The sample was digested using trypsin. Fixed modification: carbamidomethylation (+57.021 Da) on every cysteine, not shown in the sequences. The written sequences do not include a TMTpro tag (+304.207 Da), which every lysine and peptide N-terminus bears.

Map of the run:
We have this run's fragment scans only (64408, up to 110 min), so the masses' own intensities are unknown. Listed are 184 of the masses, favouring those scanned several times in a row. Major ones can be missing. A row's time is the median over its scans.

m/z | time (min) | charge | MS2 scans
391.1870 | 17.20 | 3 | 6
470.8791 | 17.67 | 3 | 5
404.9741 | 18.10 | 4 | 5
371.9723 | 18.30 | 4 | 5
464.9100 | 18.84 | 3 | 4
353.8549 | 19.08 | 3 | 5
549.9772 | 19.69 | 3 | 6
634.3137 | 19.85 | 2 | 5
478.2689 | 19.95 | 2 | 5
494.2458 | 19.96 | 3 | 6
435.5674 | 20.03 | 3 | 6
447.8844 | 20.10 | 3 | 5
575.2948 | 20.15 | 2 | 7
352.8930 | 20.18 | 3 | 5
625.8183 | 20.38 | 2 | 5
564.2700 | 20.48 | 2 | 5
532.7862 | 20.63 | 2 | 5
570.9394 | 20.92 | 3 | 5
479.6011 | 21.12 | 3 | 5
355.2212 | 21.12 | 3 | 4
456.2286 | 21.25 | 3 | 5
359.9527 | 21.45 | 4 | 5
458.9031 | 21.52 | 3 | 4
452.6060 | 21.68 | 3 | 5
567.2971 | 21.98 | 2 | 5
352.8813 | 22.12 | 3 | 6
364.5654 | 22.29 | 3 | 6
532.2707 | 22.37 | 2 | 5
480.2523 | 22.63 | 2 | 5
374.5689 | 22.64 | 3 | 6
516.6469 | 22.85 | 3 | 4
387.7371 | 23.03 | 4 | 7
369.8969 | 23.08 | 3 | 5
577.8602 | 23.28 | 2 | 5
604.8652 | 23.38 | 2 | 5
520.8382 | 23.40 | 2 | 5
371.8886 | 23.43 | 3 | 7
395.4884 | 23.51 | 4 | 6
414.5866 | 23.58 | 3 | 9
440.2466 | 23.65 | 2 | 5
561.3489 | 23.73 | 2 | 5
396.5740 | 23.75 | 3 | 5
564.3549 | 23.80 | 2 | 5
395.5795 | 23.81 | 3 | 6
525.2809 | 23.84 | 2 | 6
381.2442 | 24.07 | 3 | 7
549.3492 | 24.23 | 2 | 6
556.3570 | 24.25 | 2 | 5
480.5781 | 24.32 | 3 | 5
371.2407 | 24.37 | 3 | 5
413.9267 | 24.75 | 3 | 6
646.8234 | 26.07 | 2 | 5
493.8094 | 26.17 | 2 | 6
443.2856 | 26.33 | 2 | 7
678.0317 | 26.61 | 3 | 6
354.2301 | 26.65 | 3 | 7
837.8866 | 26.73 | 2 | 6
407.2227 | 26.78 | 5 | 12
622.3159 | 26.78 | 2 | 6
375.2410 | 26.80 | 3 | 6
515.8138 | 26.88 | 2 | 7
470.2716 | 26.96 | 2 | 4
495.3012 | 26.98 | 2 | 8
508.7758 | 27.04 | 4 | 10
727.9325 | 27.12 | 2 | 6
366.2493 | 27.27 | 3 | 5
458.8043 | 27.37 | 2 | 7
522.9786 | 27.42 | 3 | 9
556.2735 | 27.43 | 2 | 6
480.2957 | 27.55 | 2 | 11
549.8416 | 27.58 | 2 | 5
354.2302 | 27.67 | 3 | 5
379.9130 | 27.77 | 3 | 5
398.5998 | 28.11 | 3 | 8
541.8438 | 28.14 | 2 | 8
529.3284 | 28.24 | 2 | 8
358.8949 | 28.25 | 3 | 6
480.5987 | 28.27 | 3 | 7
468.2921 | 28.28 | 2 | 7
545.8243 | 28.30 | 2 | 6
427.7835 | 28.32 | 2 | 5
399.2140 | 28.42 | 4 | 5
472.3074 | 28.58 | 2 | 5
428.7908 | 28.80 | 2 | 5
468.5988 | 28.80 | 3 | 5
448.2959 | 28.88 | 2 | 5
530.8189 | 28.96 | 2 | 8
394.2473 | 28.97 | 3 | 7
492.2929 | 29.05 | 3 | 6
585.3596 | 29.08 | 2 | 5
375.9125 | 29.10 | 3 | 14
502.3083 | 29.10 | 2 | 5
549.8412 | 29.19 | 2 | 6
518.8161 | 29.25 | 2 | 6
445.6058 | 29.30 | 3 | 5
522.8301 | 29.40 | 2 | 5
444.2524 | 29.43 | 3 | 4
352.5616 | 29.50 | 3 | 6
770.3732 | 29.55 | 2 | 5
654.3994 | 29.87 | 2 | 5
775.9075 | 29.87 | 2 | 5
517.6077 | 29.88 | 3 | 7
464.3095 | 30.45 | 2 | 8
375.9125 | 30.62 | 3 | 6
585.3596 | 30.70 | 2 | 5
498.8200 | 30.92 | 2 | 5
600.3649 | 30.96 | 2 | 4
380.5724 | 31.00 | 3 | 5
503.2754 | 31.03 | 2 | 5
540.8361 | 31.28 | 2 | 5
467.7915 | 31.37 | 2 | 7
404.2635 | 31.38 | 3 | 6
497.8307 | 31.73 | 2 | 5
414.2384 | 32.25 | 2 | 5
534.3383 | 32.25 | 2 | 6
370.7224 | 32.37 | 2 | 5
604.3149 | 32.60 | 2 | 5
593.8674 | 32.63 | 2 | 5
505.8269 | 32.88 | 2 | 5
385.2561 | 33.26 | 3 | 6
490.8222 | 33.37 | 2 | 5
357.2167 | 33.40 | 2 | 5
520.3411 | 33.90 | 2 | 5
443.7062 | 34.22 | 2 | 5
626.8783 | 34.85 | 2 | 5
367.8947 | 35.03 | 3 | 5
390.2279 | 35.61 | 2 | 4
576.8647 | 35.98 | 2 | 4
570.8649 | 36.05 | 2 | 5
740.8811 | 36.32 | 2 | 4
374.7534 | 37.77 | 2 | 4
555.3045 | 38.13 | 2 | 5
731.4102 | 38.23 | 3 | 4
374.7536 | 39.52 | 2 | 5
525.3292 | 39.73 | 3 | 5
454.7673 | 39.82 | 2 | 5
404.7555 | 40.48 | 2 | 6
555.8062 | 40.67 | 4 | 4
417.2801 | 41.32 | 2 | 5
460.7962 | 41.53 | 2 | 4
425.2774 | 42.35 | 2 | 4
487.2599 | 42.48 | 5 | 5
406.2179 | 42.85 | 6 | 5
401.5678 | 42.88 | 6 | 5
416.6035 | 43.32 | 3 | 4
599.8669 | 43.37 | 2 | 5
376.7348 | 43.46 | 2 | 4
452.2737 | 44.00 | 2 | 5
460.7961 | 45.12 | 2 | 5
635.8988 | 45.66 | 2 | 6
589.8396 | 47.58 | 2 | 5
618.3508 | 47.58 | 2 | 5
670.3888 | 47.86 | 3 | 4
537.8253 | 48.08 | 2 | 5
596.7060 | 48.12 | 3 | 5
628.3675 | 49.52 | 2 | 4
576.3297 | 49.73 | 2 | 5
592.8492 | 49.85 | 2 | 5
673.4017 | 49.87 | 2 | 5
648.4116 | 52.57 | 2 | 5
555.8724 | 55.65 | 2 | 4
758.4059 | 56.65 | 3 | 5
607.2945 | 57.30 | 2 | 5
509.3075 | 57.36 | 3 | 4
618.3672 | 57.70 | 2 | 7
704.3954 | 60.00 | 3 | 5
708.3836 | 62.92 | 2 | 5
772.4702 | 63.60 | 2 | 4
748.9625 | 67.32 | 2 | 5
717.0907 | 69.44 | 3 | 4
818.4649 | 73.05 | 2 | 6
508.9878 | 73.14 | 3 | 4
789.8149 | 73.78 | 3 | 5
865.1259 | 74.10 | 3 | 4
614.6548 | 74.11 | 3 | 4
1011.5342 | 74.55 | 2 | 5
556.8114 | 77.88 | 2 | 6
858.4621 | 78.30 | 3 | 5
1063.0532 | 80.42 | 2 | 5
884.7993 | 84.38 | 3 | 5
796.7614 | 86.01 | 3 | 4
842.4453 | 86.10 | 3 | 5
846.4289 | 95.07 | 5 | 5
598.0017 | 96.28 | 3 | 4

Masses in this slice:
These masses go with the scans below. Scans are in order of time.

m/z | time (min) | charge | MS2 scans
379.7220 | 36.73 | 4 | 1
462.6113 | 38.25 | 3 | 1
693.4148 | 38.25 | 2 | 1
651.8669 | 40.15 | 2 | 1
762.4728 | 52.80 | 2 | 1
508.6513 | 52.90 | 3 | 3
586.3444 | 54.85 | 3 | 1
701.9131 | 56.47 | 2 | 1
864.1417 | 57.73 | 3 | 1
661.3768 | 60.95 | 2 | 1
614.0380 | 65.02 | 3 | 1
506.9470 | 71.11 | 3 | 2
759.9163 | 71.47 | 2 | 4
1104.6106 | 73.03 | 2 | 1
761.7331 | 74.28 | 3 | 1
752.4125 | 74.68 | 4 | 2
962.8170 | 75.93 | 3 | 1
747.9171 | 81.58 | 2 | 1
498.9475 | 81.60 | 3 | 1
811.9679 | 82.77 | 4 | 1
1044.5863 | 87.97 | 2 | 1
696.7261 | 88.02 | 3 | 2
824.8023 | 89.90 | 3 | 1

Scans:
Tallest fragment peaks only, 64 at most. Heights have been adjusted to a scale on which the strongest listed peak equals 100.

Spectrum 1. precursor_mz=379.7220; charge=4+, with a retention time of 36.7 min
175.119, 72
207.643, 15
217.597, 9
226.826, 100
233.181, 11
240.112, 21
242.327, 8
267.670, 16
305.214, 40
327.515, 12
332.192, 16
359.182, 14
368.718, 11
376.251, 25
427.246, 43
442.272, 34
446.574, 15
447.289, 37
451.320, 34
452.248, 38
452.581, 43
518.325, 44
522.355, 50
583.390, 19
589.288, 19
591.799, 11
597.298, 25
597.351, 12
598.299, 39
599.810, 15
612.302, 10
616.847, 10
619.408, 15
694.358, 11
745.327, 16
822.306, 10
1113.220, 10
Ion assignments: nothing assigned
Top hit: unidentified

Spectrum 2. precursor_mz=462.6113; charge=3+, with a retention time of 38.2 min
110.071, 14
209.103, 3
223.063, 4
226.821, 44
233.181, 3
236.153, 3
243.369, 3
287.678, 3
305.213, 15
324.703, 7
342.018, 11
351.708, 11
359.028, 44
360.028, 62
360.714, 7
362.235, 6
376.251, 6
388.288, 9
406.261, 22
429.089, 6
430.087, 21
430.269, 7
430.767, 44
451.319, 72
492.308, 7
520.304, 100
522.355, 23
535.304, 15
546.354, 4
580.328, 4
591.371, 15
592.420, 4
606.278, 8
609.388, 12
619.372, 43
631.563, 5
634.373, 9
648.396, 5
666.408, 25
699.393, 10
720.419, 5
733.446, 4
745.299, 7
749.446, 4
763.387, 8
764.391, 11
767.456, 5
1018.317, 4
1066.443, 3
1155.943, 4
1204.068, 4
Ion assignments:
305.213 intact tag
324.703 y(4)-18^2
406.261 b(1)
451.319 y(1)
492.308 a(2)
520.304 b(2)
522.355 y(2)
591.371 a(3)
609.388 y(3)
619.372 b(3)
648.396 y(4)-18
666.408 y(4)
720.419 b(4)
749.446 y(5)-18
767.456 y(5)
Top hit: TNVTGSAK
Probability: 99%

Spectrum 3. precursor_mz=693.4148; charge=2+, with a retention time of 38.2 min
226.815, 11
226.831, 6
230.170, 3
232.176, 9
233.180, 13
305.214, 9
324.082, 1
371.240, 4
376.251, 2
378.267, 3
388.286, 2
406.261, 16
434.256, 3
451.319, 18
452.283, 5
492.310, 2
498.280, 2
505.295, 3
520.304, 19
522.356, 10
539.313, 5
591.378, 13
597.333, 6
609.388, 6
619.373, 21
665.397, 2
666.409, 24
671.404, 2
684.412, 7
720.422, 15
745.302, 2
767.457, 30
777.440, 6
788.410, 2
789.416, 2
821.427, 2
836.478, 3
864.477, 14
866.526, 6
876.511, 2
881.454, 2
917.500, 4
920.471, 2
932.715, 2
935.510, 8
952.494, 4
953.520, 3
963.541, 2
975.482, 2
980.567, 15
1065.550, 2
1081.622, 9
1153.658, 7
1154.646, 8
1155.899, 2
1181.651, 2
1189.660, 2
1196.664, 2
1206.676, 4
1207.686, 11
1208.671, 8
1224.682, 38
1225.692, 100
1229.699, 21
Same neutral mass as scan 2, in a different charge state and at about the same time. The peaks in common include scan 2's b(2), b(3), b(4), y(1), y(2), y(3), y(4) and y(5).
Ion assignments:
305.214 intact tag
378.267 a(1)
406.261 b(1)
451.319 y(1)
492.310 a(2)
520.304 b(2)
522.356 y(2)
591.378 a(3)
609.388 y(3)
619.373 b(3)
666.409 y(4)
684.412 precursor-18^2
720.422 b(4)
767.457 y(5)
777.440 b(5)
836.478 a(6)
864.477 b(6)
866.526 y(6)
917.500 b(7)-18
935.510 b(7)
963.541 y(7)-17
980.567 y(7)
Top hit: TNVTGSAK
Probability: 99%

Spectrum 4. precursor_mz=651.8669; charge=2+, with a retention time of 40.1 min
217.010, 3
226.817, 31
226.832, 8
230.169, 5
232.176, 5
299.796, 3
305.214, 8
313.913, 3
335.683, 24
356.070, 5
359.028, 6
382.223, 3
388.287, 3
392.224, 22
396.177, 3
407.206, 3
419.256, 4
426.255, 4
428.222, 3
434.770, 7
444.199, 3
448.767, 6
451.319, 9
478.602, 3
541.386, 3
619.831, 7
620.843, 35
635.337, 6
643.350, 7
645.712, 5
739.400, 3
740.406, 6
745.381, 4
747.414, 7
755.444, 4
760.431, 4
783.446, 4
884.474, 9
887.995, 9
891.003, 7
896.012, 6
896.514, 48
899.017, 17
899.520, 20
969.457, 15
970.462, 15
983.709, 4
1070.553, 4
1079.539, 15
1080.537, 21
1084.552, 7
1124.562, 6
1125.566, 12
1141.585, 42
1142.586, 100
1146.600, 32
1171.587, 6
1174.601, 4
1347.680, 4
Ion assignments:
305.214 intact tag
392.224 b(4)^2
407.206 y(3)
419.256 b(1)
448.767 b(5)^2
643.350 precursor-17^2
747.414 y(6)
755.444 a(4)
783.446 b(4)
884.474 y(7)
Top hit: NHNLIMTR
Probability: 95%

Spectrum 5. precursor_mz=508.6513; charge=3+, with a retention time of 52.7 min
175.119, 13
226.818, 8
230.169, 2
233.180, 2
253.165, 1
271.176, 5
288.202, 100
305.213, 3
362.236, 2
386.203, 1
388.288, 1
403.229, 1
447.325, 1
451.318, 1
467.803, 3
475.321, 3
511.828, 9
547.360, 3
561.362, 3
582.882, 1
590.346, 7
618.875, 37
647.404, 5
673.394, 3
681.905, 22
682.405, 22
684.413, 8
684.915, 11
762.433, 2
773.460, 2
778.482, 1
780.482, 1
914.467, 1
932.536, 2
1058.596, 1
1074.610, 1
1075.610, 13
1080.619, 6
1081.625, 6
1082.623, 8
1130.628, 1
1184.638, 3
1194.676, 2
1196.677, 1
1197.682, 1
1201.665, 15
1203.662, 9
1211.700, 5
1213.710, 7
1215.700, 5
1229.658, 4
Ion assignments:
175.119 y(1)
271.176 y(2)-17
288.202 y(2)
305.213 intact tag
362.236 b(1)
386.203 y(3)-17
403.229 y(3)
447.325 a(2)
467.803 y(5)^2
475.321 b(2)
511.828 b(4)^2
561.362 b(5)^2
590.346 b(3)
618.875 b(6)^2
647.404 DKV internal
762.433 DKVD internal
Top hit: GIDKVDIR
Probability: 99%

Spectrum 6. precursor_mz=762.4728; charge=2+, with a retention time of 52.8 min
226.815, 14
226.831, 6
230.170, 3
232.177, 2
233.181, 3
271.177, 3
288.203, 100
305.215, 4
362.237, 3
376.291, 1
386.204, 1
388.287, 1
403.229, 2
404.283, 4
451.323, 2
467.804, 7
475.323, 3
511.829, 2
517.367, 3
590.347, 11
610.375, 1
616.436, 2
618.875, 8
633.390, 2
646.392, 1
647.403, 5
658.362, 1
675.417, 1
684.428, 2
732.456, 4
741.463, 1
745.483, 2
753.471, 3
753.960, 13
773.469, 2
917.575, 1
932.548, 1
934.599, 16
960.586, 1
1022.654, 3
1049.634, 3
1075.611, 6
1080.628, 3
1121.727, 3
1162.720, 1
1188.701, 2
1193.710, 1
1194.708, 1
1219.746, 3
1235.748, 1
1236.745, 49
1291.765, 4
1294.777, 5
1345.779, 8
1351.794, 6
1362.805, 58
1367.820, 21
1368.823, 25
The same neutral mass as scan 5, at another charge and at about the same time. Shared peaks include that scan's b(1), b(2), b(3), b(4)^2, b(6)^2, y(2), y(3) and y(5)^2.
Ion assignments:
271.177 y(2)-17
288.203 y(2)
305.215 intact tag
362.237 b(1)
386.204 y(3)-17
403.229 y(3)
467.804 y(5)^2
475.323 b(2)
511.829 b(4)^2
590.347 b(3)
618.875 b(6)^2
647.403 DKV internal
675.417 b(7)^2
753.471 precursor-18^2
753.960 precursor-17^2
917.575 y(5)-17
934.599 y(5)
1022.654 b(4)
1049.634 y(6)
1121.727 b(5)
1162.720 y(7)
1236.745 b(6)
Top hit: GIDKVDIR
Probability: 99%

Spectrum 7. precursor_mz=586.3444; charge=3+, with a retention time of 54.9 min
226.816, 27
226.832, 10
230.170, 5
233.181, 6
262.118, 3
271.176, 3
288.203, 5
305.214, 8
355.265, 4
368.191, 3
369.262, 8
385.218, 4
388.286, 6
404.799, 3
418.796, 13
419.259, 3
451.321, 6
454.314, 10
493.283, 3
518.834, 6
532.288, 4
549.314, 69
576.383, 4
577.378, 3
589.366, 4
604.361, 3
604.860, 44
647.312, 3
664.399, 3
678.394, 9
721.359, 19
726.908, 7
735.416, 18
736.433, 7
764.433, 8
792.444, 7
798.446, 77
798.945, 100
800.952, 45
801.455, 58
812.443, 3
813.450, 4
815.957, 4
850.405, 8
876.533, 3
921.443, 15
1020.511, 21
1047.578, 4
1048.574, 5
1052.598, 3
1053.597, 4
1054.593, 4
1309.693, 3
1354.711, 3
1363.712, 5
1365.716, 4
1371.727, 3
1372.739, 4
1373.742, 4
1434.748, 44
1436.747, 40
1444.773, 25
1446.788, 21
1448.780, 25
Ion assignments:
271.176 y(2)-17
288.203 y(2)
305.214 intact tag
369.262 b(1)^2
385.218 y(3)-17
418.796 b(2)^2
454.314 b(3)^2
518.834 b(4)^2
532.288 y(4)-17
549.314 y(4)
604.860 b(6)^2
647.312 y(5)-17
678.394 b(7)^2
721.359 y(6)
726.908 b(8)-17^2
735.416 b(8)^2
850.405 y(7)
921.443 y(8)
1020.511 y(9)
Top hit: KVAEGDFNIR
Probability: 99%

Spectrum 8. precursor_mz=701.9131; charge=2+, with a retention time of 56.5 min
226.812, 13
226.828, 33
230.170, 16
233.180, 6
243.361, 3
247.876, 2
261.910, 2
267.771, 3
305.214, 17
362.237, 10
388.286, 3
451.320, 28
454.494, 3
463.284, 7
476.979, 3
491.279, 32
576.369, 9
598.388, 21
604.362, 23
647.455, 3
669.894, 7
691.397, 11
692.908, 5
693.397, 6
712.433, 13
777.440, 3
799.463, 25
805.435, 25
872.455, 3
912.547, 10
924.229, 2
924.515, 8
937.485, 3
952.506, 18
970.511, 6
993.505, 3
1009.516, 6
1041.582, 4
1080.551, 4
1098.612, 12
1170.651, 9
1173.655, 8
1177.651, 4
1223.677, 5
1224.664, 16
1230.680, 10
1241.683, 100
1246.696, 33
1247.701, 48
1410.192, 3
Ion assignments:
305.214 intact tag
362.237 b(1)
451.320 y(1)
463.284 a(2)
491.279 b(2)
576.369 a(3)
598.388 y(2)
604.362 b(3)
691.397 b(4)
692.908 precursor-18^2
693.397 precursor-17^2
712.433 y(3)
777.440 a(5)
799.463 y(4)
805.435 b(5)
912.547 y(5)
924.515 a(6)
952.506 b(6)
1041.582 y(6)
Top hit: GEISNFK
Probability: 75%
Lower-ranked matches: GELSNFK, probability 20%
The I/L forms fit the peaks equally well.

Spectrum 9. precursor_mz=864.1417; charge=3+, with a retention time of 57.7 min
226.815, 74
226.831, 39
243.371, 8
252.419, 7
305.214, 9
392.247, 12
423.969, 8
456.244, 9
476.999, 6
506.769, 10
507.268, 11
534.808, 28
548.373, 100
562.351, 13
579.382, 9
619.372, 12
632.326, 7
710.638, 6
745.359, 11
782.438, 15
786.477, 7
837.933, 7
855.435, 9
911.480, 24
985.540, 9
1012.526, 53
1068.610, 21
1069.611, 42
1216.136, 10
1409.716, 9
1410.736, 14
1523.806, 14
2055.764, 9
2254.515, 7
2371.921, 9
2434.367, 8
Ion assignments:
305.214 intact tag
392.247 b(1)
534.808 y(7)^2
548.373 y(2)
562.351 b(3)
619.372 b(4)
782.438 b(5)
786.477 y(4)
911.480 b(6)
1012.526 b(7)
1068.610 y(7)
1409.716 b(12)
Top hit: SGIGYETPTAGAIPNATHPK
Probability: 99%

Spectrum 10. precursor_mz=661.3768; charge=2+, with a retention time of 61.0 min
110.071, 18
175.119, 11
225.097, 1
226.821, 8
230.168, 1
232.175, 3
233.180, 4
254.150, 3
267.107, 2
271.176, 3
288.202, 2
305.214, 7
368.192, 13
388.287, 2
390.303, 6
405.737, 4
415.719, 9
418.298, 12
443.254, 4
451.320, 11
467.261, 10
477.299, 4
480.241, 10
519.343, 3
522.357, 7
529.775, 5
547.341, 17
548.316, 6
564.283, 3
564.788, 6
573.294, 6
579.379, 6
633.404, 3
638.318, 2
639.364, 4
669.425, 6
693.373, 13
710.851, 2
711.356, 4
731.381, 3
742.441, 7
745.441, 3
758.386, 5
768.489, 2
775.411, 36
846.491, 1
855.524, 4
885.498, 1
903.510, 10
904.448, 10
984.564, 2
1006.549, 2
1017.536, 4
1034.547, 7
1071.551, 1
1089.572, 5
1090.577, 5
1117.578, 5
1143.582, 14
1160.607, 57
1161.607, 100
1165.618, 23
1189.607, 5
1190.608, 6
Ion assignments:
175.119 y(1)
271.176 y(2)-17
288.202 y(2)
305.214 intact tag
390.303 a(1)
418.298 b(1)
519.343 a(2)
547.341 b(2)
745.441 b(4)
758.386 y(7)-17
775.411 y(7)
846.491 b(5)
885.498 b(6)-18
903.510 b(6)
904.448 y(8)
1006.549 a(7)
1034.547 b(7)
Top hit: LEPTTGMLR
Probability: 99%
Another precursor seems to contribute: TTGEHEVSFQVHSEVFAK (4+), giving y(1) 451.320, y(2) 522.357, y(3) 669.425, b(4) 693.373, y(4) 768.489, y(6) 984.564

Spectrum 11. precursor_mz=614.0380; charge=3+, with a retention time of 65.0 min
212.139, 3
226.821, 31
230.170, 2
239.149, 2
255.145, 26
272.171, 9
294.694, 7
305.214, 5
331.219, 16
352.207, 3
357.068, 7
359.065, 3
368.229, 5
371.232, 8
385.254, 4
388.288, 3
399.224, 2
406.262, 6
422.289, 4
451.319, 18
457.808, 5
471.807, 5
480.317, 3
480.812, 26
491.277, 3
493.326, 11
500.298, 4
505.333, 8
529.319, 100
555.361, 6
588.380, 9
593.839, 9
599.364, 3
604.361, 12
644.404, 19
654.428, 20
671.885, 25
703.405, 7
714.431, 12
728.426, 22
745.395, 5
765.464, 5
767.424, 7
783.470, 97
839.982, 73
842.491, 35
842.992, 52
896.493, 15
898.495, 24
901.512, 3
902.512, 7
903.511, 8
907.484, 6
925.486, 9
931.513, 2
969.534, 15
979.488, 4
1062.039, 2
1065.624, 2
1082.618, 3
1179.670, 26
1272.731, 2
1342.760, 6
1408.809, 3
Ion assignments:
255.145 y(2)-17
272.171 y(2)
305.214 intact tag
331.219 b(3)^2
368.229 y(3)-17
371.232 b(4)-17^2
385.254 y(3)
399.224 EVGI internal
406.262 b(1)
471.807 b(6)^2
505.333 b(2)
529.319 b(7)^2
555.361 y(5)
593.839 b(8)^2
644.404 b(3)-17
654.428 y(6)
671.885 b(10)^2
728.426 b(11)^2
765.464 y(7)-18
783.470 y(7)
898.495 y(8)
969.534 y(9)
1082.618 y(10)
1179.670 y(11)
1342.760 b(10)
Top hit: TVRPIAN(deam)EVGILPR
Probability: 85%
Lower-ranked matches: TVRPIAN(deam)EVGLLPR, probability 10%
The I/L forms fit the peaks equally well.

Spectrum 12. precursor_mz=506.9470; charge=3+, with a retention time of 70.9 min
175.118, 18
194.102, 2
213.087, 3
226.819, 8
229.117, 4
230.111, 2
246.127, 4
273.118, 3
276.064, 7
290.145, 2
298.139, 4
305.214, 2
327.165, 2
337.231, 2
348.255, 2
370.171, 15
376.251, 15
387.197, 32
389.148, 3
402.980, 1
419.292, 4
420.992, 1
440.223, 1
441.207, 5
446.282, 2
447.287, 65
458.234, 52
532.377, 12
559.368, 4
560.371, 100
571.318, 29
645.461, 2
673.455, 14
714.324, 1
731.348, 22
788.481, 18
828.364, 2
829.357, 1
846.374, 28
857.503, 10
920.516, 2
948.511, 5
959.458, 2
Ion assignments:
175.118 y(1)
194.102 y(3)^2
213.087 PD internal
229.117 ID internal
273.118 y(2)-17
276.064 DC internal
290.145 y(2)
305.214 intact tag
348.255 a(1)
370.171 y(3)-17
376.251 b(1)
387.197 y(3)
389.148 IDC internal
419.292 a(2)
440.223 y(4)-18
441.207 y(4)-17
447.287 b(2)
458.234 y(4)
532.377 a(3)
560.371 b(3)
571.318 y(5)
645.461 a(4)
673.455 b(4)
714.324 y(6)-17
731.348 y(6)
788.481 b(5)
828.364 y(7)-18
846.374 y(7)
920.516 a(6)
948.511 b(6)
959.458 y(8)
Top hit: AALIDCLAPDR
Probability: 99%

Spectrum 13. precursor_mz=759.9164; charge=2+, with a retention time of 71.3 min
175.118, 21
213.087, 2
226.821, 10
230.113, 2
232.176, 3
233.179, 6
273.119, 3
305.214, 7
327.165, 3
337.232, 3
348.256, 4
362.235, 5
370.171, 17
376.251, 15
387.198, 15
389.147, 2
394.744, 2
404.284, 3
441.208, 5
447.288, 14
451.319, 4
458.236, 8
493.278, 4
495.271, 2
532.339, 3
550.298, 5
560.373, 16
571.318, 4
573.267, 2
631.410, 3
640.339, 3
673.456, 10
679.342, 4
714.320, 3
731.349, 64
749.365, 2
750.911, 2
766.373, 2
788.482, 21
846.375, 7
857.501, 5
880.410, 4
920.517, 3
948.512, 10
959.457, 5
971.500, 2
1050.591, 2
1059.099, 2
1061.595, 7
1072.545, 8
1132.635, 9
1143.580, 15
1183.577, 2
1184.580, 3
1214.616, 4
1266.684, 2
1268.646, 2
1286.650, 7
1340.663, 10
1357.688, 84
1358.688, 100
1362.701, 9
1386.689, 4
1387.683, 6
Same neutral mass as scan 12, at another charge and at about the same time. Shared peaks include scan 12's b(6), y(1), y(3), y(4), y(5), y(6), y(7) and y(8).
Ion assignments:
175.118 y(1)
213.087 PD internal
273.119 y(2)-17
305.214 intact tag
348.256 a(1)
370.171 y(3)-17
376.251 b(1)
387.198 y(3)
389.147 IDC internal
441.208 y(4)-17
447.288 b(2)
458.236 y(4)
560.373 b(3)
571.318 y(5)
673.456 b(4)
714.320 y(6)-17
731.349 y(6)
750.911 precursor-18^2
788.482 b(5)
846.375 y(7)
920.517 a(6)
948.512 b(6)
959.457 y(8)
1061.595 b(7)
1072.545 y(9)
1132.635 b(8)
1143.580 y(10)
Top hit: AALIDCLAPDR
Probability: 99%

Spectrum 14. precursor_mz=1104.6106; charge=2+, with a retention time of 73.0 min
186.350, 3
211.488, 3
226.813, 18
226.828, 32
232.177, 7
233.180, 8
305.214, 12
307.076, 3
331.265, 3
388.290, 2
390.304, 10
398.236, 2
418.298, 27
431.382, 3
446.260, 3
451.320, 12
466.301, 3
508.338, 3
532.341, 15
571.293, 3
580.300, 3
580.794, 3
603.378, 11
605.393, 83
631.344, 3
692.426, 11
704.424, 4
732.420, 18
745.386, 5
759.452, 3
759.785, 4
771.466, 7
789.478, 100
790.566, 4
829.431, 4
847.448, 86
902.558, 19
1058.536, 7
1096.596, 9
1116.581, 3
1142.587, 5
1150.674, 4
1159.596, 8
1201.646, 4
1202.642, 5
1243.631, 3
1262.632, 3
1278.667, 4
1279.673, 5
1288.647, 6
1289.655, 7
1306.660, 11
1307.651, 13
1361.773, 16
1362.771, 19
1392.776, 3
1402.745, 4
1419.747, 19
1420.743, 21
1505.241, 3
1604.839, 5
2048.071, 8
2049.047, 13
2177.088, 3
Ion assignments:
305.214 intact tag
390.304 a(1)
418.298 b(1)
451.320 y(1)
508.338 y(2)
532.341 b(2)
603.378 b(3)
605.393 y(3)
692.426 y(4)
704.424 a(4)
732.420 b(4)
771.466 y(5)-18
789.478 y(5)
829.431 b(5)-18
847.448 b(5)
902.558 y(6)
1058.536 b(7)
1150.674 y(8)
1159.596 b(8)
1278.667 a(9)
1279.673 a(9) M+1
1288.647 b(9)-18
1289.655 b(9)-18 M+1
1306.660 b(9)
1361.773 y(10)
1362.771 y(10) M+1
1419.747 b(10)
1420.743 b(10) M+1
Top hit: INAEDPNTFLPSPGK
Probability: 99%

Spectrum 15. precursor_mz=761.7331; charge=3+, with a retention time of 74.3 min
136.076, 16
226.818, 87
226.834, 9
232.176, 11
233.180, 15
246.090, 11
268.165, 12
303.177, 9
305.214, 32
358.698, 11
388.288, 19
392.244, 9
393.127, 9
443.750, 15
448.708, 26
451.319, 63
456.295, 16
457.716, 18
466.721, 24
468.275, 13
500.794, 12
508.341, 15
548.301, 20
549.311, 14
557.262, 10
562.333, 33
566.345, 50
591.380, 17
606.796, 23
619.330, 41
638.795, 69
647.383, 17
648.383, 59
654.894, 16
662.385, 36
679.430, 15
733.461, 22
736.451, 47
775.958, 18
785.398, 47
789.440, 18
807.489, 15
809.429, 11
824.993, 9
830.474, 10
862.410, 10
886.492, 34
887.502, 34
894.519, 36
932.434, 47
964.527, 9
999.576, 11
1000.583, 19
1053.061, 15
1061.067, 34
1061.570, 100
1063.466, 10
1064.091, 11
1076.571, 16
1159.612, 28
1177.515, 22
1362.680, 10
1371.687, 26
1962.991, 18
Ion assignments:
136.076 immonium Y
305.214 intact tag
393.127 M(ox)MN internal
451.319 y(1)
468.275 b(1)
566.345 y(2)
679.430 y(3)
736.451 y(4)
785.398 b(4)
807.489 y(5)
894.519 y(6)
932.434 b(5)
1063.466 b(6)
1177.515 b(7)
Top hit: YSTEM(ox)MNVISAGLDK
Probability: 99%
Another precursor seems to contribute: SSKPDLAIEVAMEAGR (3+), giving y(3) 303.177, y(8) 862.410, y(11) 1159.612, y(13) 1371.687

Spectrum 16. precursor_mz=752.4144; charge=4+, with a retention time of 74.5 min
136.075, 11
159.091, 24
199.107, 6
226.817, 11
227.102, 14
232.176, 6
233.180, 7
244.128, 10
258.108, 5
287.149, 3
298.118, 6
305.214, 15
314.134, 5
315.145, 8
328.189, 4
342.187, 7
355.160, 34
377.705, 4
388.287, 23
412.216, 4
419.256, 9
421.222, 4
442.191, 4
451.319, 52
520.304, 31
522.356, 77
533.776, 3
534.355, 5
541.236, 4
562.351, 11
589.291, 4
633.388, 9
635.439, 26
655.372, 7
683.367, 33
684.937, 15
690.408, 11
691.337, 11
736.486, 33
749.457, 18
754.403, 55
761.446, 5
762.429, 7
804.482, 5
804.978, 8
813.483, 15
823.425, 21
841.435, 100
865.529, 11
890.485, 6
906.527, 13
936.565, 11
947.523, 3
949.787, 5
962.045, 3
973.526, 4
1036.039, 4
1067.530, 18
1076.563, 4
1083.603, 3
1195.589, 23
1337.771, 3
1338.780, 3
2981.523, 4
Ion assignments:
136.075 immonium Y
159.091 immonium W
199.107 PE-28 internal
227.102 PE internal
258.108 EQ internal
287.149 QW-28 internal
305.214 intact tag
314.134 SPE internal
315.145 QW internal
355.160 PEQ internal
419.256 b(1)
442.191 SPEQ internal
451.319 y(1)
520.304 b(2)
522.356 y(2)
534.355 EK-28 internal
541.236 PEQW internal
562.351 EK internal
633.388 EKA internal
635.439 y(3)
655.372 a(3)
683.367 b(3)
684.937 y(7)^2
690.408 QEK internal
736.486 y(4)
749.457 y(8)^2
754.403 b(4)
761.446 QEKA internal
762.429 EKAE internal
804.482 y(9)-18^2
804.978 y(9)-17^2
813.483 y(9)^2
823.425 b(5)-18
841.435 b(5)
865.529 y(5)
906.527 y(10)^2
936.565 y(6)
962.045 y(11)-17^2
1036.039 b(12)^2
1067.530 b(7)
1083.603 y(13)^2
1195.589 b(8)
Top hit: NTYASPEQWQEKAETLAK
Probability: 99%

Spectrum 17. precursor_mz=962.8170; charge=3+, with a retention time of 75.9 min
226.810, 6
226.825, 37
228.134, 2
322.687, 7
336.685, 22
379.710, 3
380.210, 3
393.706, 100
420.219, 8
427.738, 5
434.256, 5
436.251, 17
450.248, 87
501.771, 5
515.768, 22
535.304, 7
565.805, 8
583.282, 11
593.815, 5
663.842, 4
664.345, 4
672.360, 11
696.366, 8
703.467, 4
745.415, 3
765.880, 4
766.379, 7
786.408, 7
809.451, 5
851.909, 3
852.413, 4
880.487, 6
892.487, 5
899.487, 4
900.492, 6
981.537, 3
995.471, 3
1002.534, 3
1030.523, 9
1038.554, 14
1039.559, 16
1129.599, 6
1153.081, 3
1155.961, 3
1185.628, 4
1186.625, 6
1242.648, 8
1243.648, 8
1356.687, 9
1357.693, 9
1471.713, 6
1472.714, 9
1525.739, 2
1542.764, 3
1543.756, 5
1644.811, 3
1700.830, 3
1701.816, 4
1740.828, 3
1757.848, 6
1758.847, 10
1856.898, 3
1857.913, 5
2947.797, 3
Ion assignments:
228.134 NL internal
336.685 b(3)^2
393.706 b(4)^2
420.219 y(4)
434.256 b(1)
450.248 b(5)^2
515.768 b(6)^2
535.304 b(2)
583.282 y(5)
593.815 b(8)^2
663.842 b(10)-18^2
664.345 b(10)-18^2 M+1
672.360 b(3)
696.366 y(6)
765.880 b(12)^2
766.379 b(12)^2 M+1
786.408 b(4)
809.451 y(7)
880.487 y(8)
899.487 b(5)
981.537 y(9)
995.471 b(17)-17^2
1002.534 a(6)
1030.523 b(6)
1038.554 y(10)
1039.559 y(10) M+1
1129.599 b(7)
1185.628 y(11)
1186.625 b(8)
1242.648 y(12)
1243.648 b(9)
1356.687 y(13)
1357.693 y(13) M+1
1471.713 y(14)
1472.714 y(14) M+1
1525.739 y(15)-17
1542.764 y(15)
1543.756 y(15) M+1
1644.811 b(13)
1700.830 y(17)
1701.816 b(14)
1740.828 y(18)-17
1757.848 y(18)
1758.847 y(18) M+1
1856.898 y(19)
1857.913 y(19) M+1
Top hit: ETHNLMVGGTADNGFGTALLYSGTR
Probability: 99%

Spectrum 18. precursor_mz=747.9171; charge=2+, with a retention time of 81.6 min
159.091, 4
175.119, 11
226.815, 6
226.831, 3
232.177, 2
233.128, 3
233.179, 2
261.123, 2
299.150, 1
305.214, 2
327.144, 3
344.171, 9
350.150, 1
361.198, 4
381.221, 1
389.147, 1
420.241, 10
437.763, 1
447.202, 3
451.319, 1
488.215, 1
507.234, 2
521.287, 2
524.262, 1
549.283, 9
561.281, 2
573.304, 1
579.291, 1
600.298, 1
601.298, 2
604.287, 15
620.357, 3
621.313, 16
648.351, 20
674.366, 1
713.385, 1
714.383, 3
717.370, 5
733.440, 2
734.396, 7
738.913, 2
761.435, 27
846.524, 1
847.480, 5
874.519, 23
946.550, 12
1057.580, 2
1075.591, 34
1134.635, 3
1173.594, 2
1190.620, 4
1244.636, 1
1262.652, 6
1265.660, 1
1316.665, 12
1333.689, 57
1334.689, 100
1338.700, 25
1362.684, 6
Ion assignments:
159.091 immonium W
175.119 y(1)
233.128 PY-28 internal
261.123 PY internal
305.214 intact tag
344.171 y(2)-17
350.150 YW internal
361.198 y(2)
420.241 b(1)
447.202 PYW internal
507.234 y(3)-17
521.287 a(2)
524.262 y(3)
549.283 b(2)
604.287 y(4)-17
620.357 a(3)
621.313 y(4)
648.351 b(3)
717.370 y(5)-17
733.440 a(4)
734.396 y(5)
738.913 precursor-18^2
761.435 b(4)
846.524 a(5)
847.480 y(6)
874.519 b(5)
946.550 y(7)
1057.580 y(8)-18
1075.591 y(8)
1134.635 b(7)
Top hit: DEVILPYWR
Probability: 99%

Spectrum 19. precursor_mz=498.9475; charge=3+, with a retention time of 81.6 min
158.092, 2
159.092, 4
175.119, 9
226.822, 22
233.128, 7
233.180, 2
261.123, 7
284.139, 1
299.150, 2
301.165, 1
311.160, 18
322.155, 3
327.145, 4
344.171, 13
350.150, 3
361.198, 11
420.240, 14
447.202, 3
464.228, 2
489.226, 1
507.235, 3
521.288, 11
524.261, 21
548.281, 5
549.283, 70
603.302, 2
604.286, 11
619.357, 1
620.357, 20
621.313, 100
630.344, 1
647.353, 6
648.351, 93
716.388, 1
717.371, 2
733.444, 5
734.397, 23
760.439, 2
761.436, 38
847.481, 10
The same neutral mass as scan 18, in a different charge state and at about the same time. Shared peaks include scan 18's b(3), b(4), y(1), y(2), y(3), y(4), y(5) and y(6).
Ion assignments:
158.092 y(1)-17
159.092 immonium W
175.119 y(1)
233.128 PY-28 internal
261.123 PY internal
311.160 y(4)^2
322.155 YW-28 internal
344.171 y(2)-17
350.150 YW internal
361.198 y(2)
420.240 b(1)
447.202 PYW internal
507.235 y(3)-17
521.288 a(2)
524.261 y(3)
549.283 b(2)
603.302 y(4)-18
604.286 y(4)-17
620.357 a(3)
621.313 y(4)
630.344 b(3)-18
648.351 b(3)
717.371 y(5)-17
733.444 a(4)
734.397 y(5)
761.436 b(4)
847.481 y(6)
Top hit: DEVILPYWR
Probability: 99%

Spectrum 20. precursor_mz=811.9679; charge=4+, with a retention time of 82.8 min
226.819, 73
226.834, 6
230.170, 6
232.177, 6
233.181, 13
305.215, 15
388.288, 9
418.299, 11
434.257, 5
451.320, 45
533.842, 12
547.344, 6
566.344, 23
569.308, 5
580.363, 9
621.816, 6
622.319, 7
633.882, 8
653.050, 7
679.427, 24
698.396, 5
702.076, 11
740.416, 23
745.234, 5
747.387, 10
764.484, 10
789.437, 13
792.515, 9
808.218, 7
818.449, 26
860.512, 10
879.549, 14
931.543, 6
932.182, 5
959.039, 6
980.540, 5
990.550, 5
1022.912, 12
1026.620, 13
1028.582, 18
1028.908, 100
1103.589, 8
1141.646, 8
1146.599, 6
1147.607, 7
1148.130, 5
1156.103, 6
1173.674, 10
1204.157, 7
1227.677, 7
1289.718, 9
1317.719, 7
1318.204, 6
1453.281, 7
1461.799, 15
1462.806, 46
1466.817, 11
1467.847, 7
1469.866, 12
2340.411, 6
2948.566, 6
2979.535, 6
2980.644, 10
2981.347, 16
Ion assignments:
305.215 intact tag
451.320 y(1)
533.842 b(4)^2
566.344 y(2)
633.882 b(6)^2
653.050 b(9)^3
679.427 y(3)
698.396 b(7)^2
702.076 b(10)^3
740.416 b(11)^3
789.437 b(12)^3
792.515 y(4)
818.449 b(13)^3
879.549 y(5)
932.182 b(16)^3
1026.620 y(6)
1141.646 y(7)
Top hit: SKIEAEEEKFDFSILDK
Probability: 99%

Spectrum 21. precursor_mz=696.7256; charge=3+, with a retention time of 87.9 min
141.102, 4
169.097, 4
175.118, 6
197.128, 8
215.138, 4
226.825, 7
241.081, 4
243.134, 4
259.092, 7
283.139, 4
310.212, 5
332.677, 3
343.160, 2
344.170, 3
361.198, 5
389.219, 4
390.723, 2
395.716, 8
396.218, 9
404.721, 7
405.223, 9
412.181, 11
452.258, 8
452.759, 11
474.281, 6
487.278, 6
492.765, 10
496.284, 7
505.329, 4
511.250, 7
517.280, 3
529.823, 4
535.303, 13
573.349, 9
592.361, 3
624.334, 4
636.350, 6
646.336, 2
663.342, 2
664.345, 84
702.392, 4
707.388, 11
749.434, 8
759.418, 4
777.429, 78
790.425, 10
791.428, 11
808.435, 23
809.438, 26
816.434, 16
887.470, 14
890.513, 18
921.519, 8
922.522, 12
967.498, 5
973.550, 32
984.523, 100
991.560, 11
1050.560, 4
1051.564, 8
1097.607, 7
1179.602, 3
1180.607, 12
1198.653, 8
Ion assignments:
141.102 PA-28 internal
169.097 PA internal
175.118 y(1)
197.128 LT-18 internal
215.138 LT internal
241.081 EE-18 internal
243.134 EL internal
259.092 EE internal
283.139 PAN internal
343.160 NEV internal
344.170 y(2)-17
361.198 y(2)
412.181 PANE internal
474.281 y(3)
492.765 y(8)^2
511.250 PANEV internal
535.303 b(2)
573.349 y(4)
624.334 PANEVL internal
636.350 a(3)
646.336 b(3)-18
664.345 b(3)
702.392 y(5)
749.434 a(4)
759.418 b(4)-18
777.429 b(4)
816.434 y(6)
887.470 y(7)
890.513 b(5)
967.498 y(8)-17
973.550 b(6)-18
984.523 y(8)
991.560 b(6)
1097.607 y(9)
1198.653 y(10)
Top hit: TEELLTLPANEVLWR
Probability: 99%

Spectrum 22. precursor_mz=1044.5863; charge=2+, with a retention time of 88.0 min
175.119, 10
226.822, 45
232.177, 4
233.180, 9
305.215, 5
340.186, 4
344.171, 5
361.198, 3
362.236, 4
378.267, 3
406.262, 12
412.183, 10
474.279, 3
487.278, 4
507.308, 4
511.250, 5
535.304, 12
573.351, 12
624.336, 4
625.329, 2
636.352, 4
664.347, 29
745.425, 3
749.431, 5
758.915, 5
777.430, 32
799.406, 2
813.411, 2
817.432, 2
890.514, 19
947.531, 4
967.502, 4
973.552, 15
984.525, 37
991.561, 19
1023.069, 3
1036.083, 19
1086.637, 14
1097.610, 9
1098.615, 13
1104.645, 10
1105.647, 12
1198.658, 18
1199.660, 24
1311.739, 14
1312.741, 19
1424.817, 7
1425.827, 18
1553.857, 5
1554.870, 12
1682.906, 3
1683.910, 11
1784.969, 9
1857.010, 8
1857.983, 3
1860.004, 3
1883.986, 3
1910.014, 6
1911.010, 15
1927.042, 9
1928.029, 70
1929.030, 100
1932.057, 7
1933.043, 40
The same neutral mass as scan 21, in a different charge state and at about the same time. Shared peaks include that scan's b(6), y(1), y(2), y(3), y(4), y(8), y(9) and y(10).
Ion assignments:
175.119 y(1)
305.215 intact tag
344.171 y(2)-17
361.198 y(2)
378.267 a(1)
406.262 b(1)
412.183 PANE internal
474.279 y(3)
507.308 a(2)
511.250 PANEV internal
535.304 b(2)
573.351 y(4)
624.336 PANEVL internal
636.352 a(3)
664.347 b(3)
749.431 a(4)
777.430 b(4)
799.406 y(6)-17
890.514 b(5)
967.502 y(8)-17
973.552 b(6)-18
984.525 y(8)
991.561 b(6)
1086.637 b(7)-18
1097.610 y(9)
1104.645 b(7)
1105.647 b(7) M+1
1198.658 y(10)
1199.660 y(10) M+1
1311.739 y(11)
1312.741 y(11) M+1
1424.817 y(12)
1553.857 y(13)
1682.906 y(14)
Top hit: TEELLTLPANEVLWR
Probability: 99%

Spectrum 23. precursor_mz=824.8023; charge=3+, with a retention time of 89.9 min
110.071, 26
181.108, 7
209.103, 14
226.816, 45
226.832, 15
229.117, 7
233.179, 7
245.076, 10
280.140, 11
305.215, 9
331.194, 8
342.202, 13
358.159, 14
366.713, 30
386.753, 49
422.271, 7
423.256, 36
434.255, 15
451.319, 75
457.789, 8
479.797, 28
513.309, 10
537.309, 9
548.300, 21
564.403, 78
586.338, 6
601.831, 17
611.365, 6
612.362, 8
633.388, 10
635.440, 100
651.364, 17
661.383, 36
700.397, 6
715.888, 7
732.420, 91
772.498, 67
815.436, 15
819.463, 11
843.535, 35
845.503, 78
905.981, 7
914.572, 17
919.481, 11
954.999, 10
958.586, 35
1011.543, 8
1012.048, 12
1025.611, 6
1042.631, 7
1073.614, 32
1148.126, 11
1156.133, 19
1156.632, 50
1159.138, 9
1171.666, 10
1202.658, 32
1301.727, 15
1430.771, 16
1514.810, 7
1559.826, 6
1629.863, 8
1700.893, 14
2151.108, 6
Ion assignments:
110.071 immonium H
181.108 AH-28 internal
209.103 AH internal
229.117 LD internal
245.076 DE internal
280.140 AAH internal
305.215 intact tag
342.202 LLD internal
358.159 LDE internal
386.753 y(4)^2
422.271 y(5)^2
434.255 b(1)
451.319 y(1)
457.789 y(6)^2
513.309 y(7)-17^2
548.300 b(2)
564.403 y(2)
586.338 y(8)^2
633.388 a(3)
635.440 y(3)
661.383 b(3)
700.397 y(10)^2
732.420 b(4)
772.498 y(4)
843.535 y(5)
845.503 b(5)
914.572 y(6)
919.481 b(14)^2
954.999 b(15)^2
958.586 b(6)
1011.543 b(16)^2
1012.048 b(16)^2 M+1
1025.611 y(7)-17
1042.631 y(7)
1073.614 b(7)
1171.666 y(8)
1202.658 b(8)
1301.727 b(9)
1430.771 b(10)
1514.810 y(11)
1629.863 b(12)
1700.893 b(13)
Top hit: ENLALLDEVEQAAHALK
Probability: 99%

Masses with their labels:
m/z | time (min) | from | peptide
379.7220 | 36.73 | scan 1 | no label
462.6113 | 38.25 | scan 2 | TNVTGSAK
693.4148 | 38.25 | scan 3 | TNVTGSAK
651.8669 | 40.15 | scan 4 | NHNLIMTR
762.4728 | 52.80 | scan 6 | GIDKVDIR
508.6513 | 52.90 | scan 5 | GIDKVDIR
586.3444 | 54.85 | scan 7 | KVAEGDFNIR
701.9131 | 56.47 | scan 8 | GEISNFK (I or L uncertain)
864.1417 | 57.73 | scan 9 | SGIGYETPTAGAIPNATHPK
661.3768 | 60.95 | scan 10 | LEPTTGMLR
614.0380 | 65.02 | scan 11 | TVRPIAN(deam)EVGILPR
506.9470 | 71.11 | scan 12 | AALIDCLAPDR
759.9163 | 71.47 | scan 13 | AALIDCLAPDR
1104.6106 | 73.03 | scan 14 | INAEDPNTFLPSPGK
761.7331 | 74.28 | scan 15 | YSTEM(ox)MNVISAGLDK
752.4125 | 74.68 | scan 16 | NTYASPEQWQEKAETLAK
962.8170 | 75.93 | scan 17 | ETHNLMVGGTADNGFGTALLYSGTR
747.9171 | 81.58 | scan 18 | DEVILPYWR
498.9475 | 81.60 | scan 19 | DEVILPYWR
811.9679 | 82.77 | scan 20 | SKIEAEEEKFDFSILDK
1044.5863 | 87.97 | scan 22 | TEELLTLPANEVLWR
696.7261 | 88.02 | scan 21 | TEELLTLPANEVLWR
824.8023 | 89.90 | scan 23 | ENLALLDEVEQAAHALK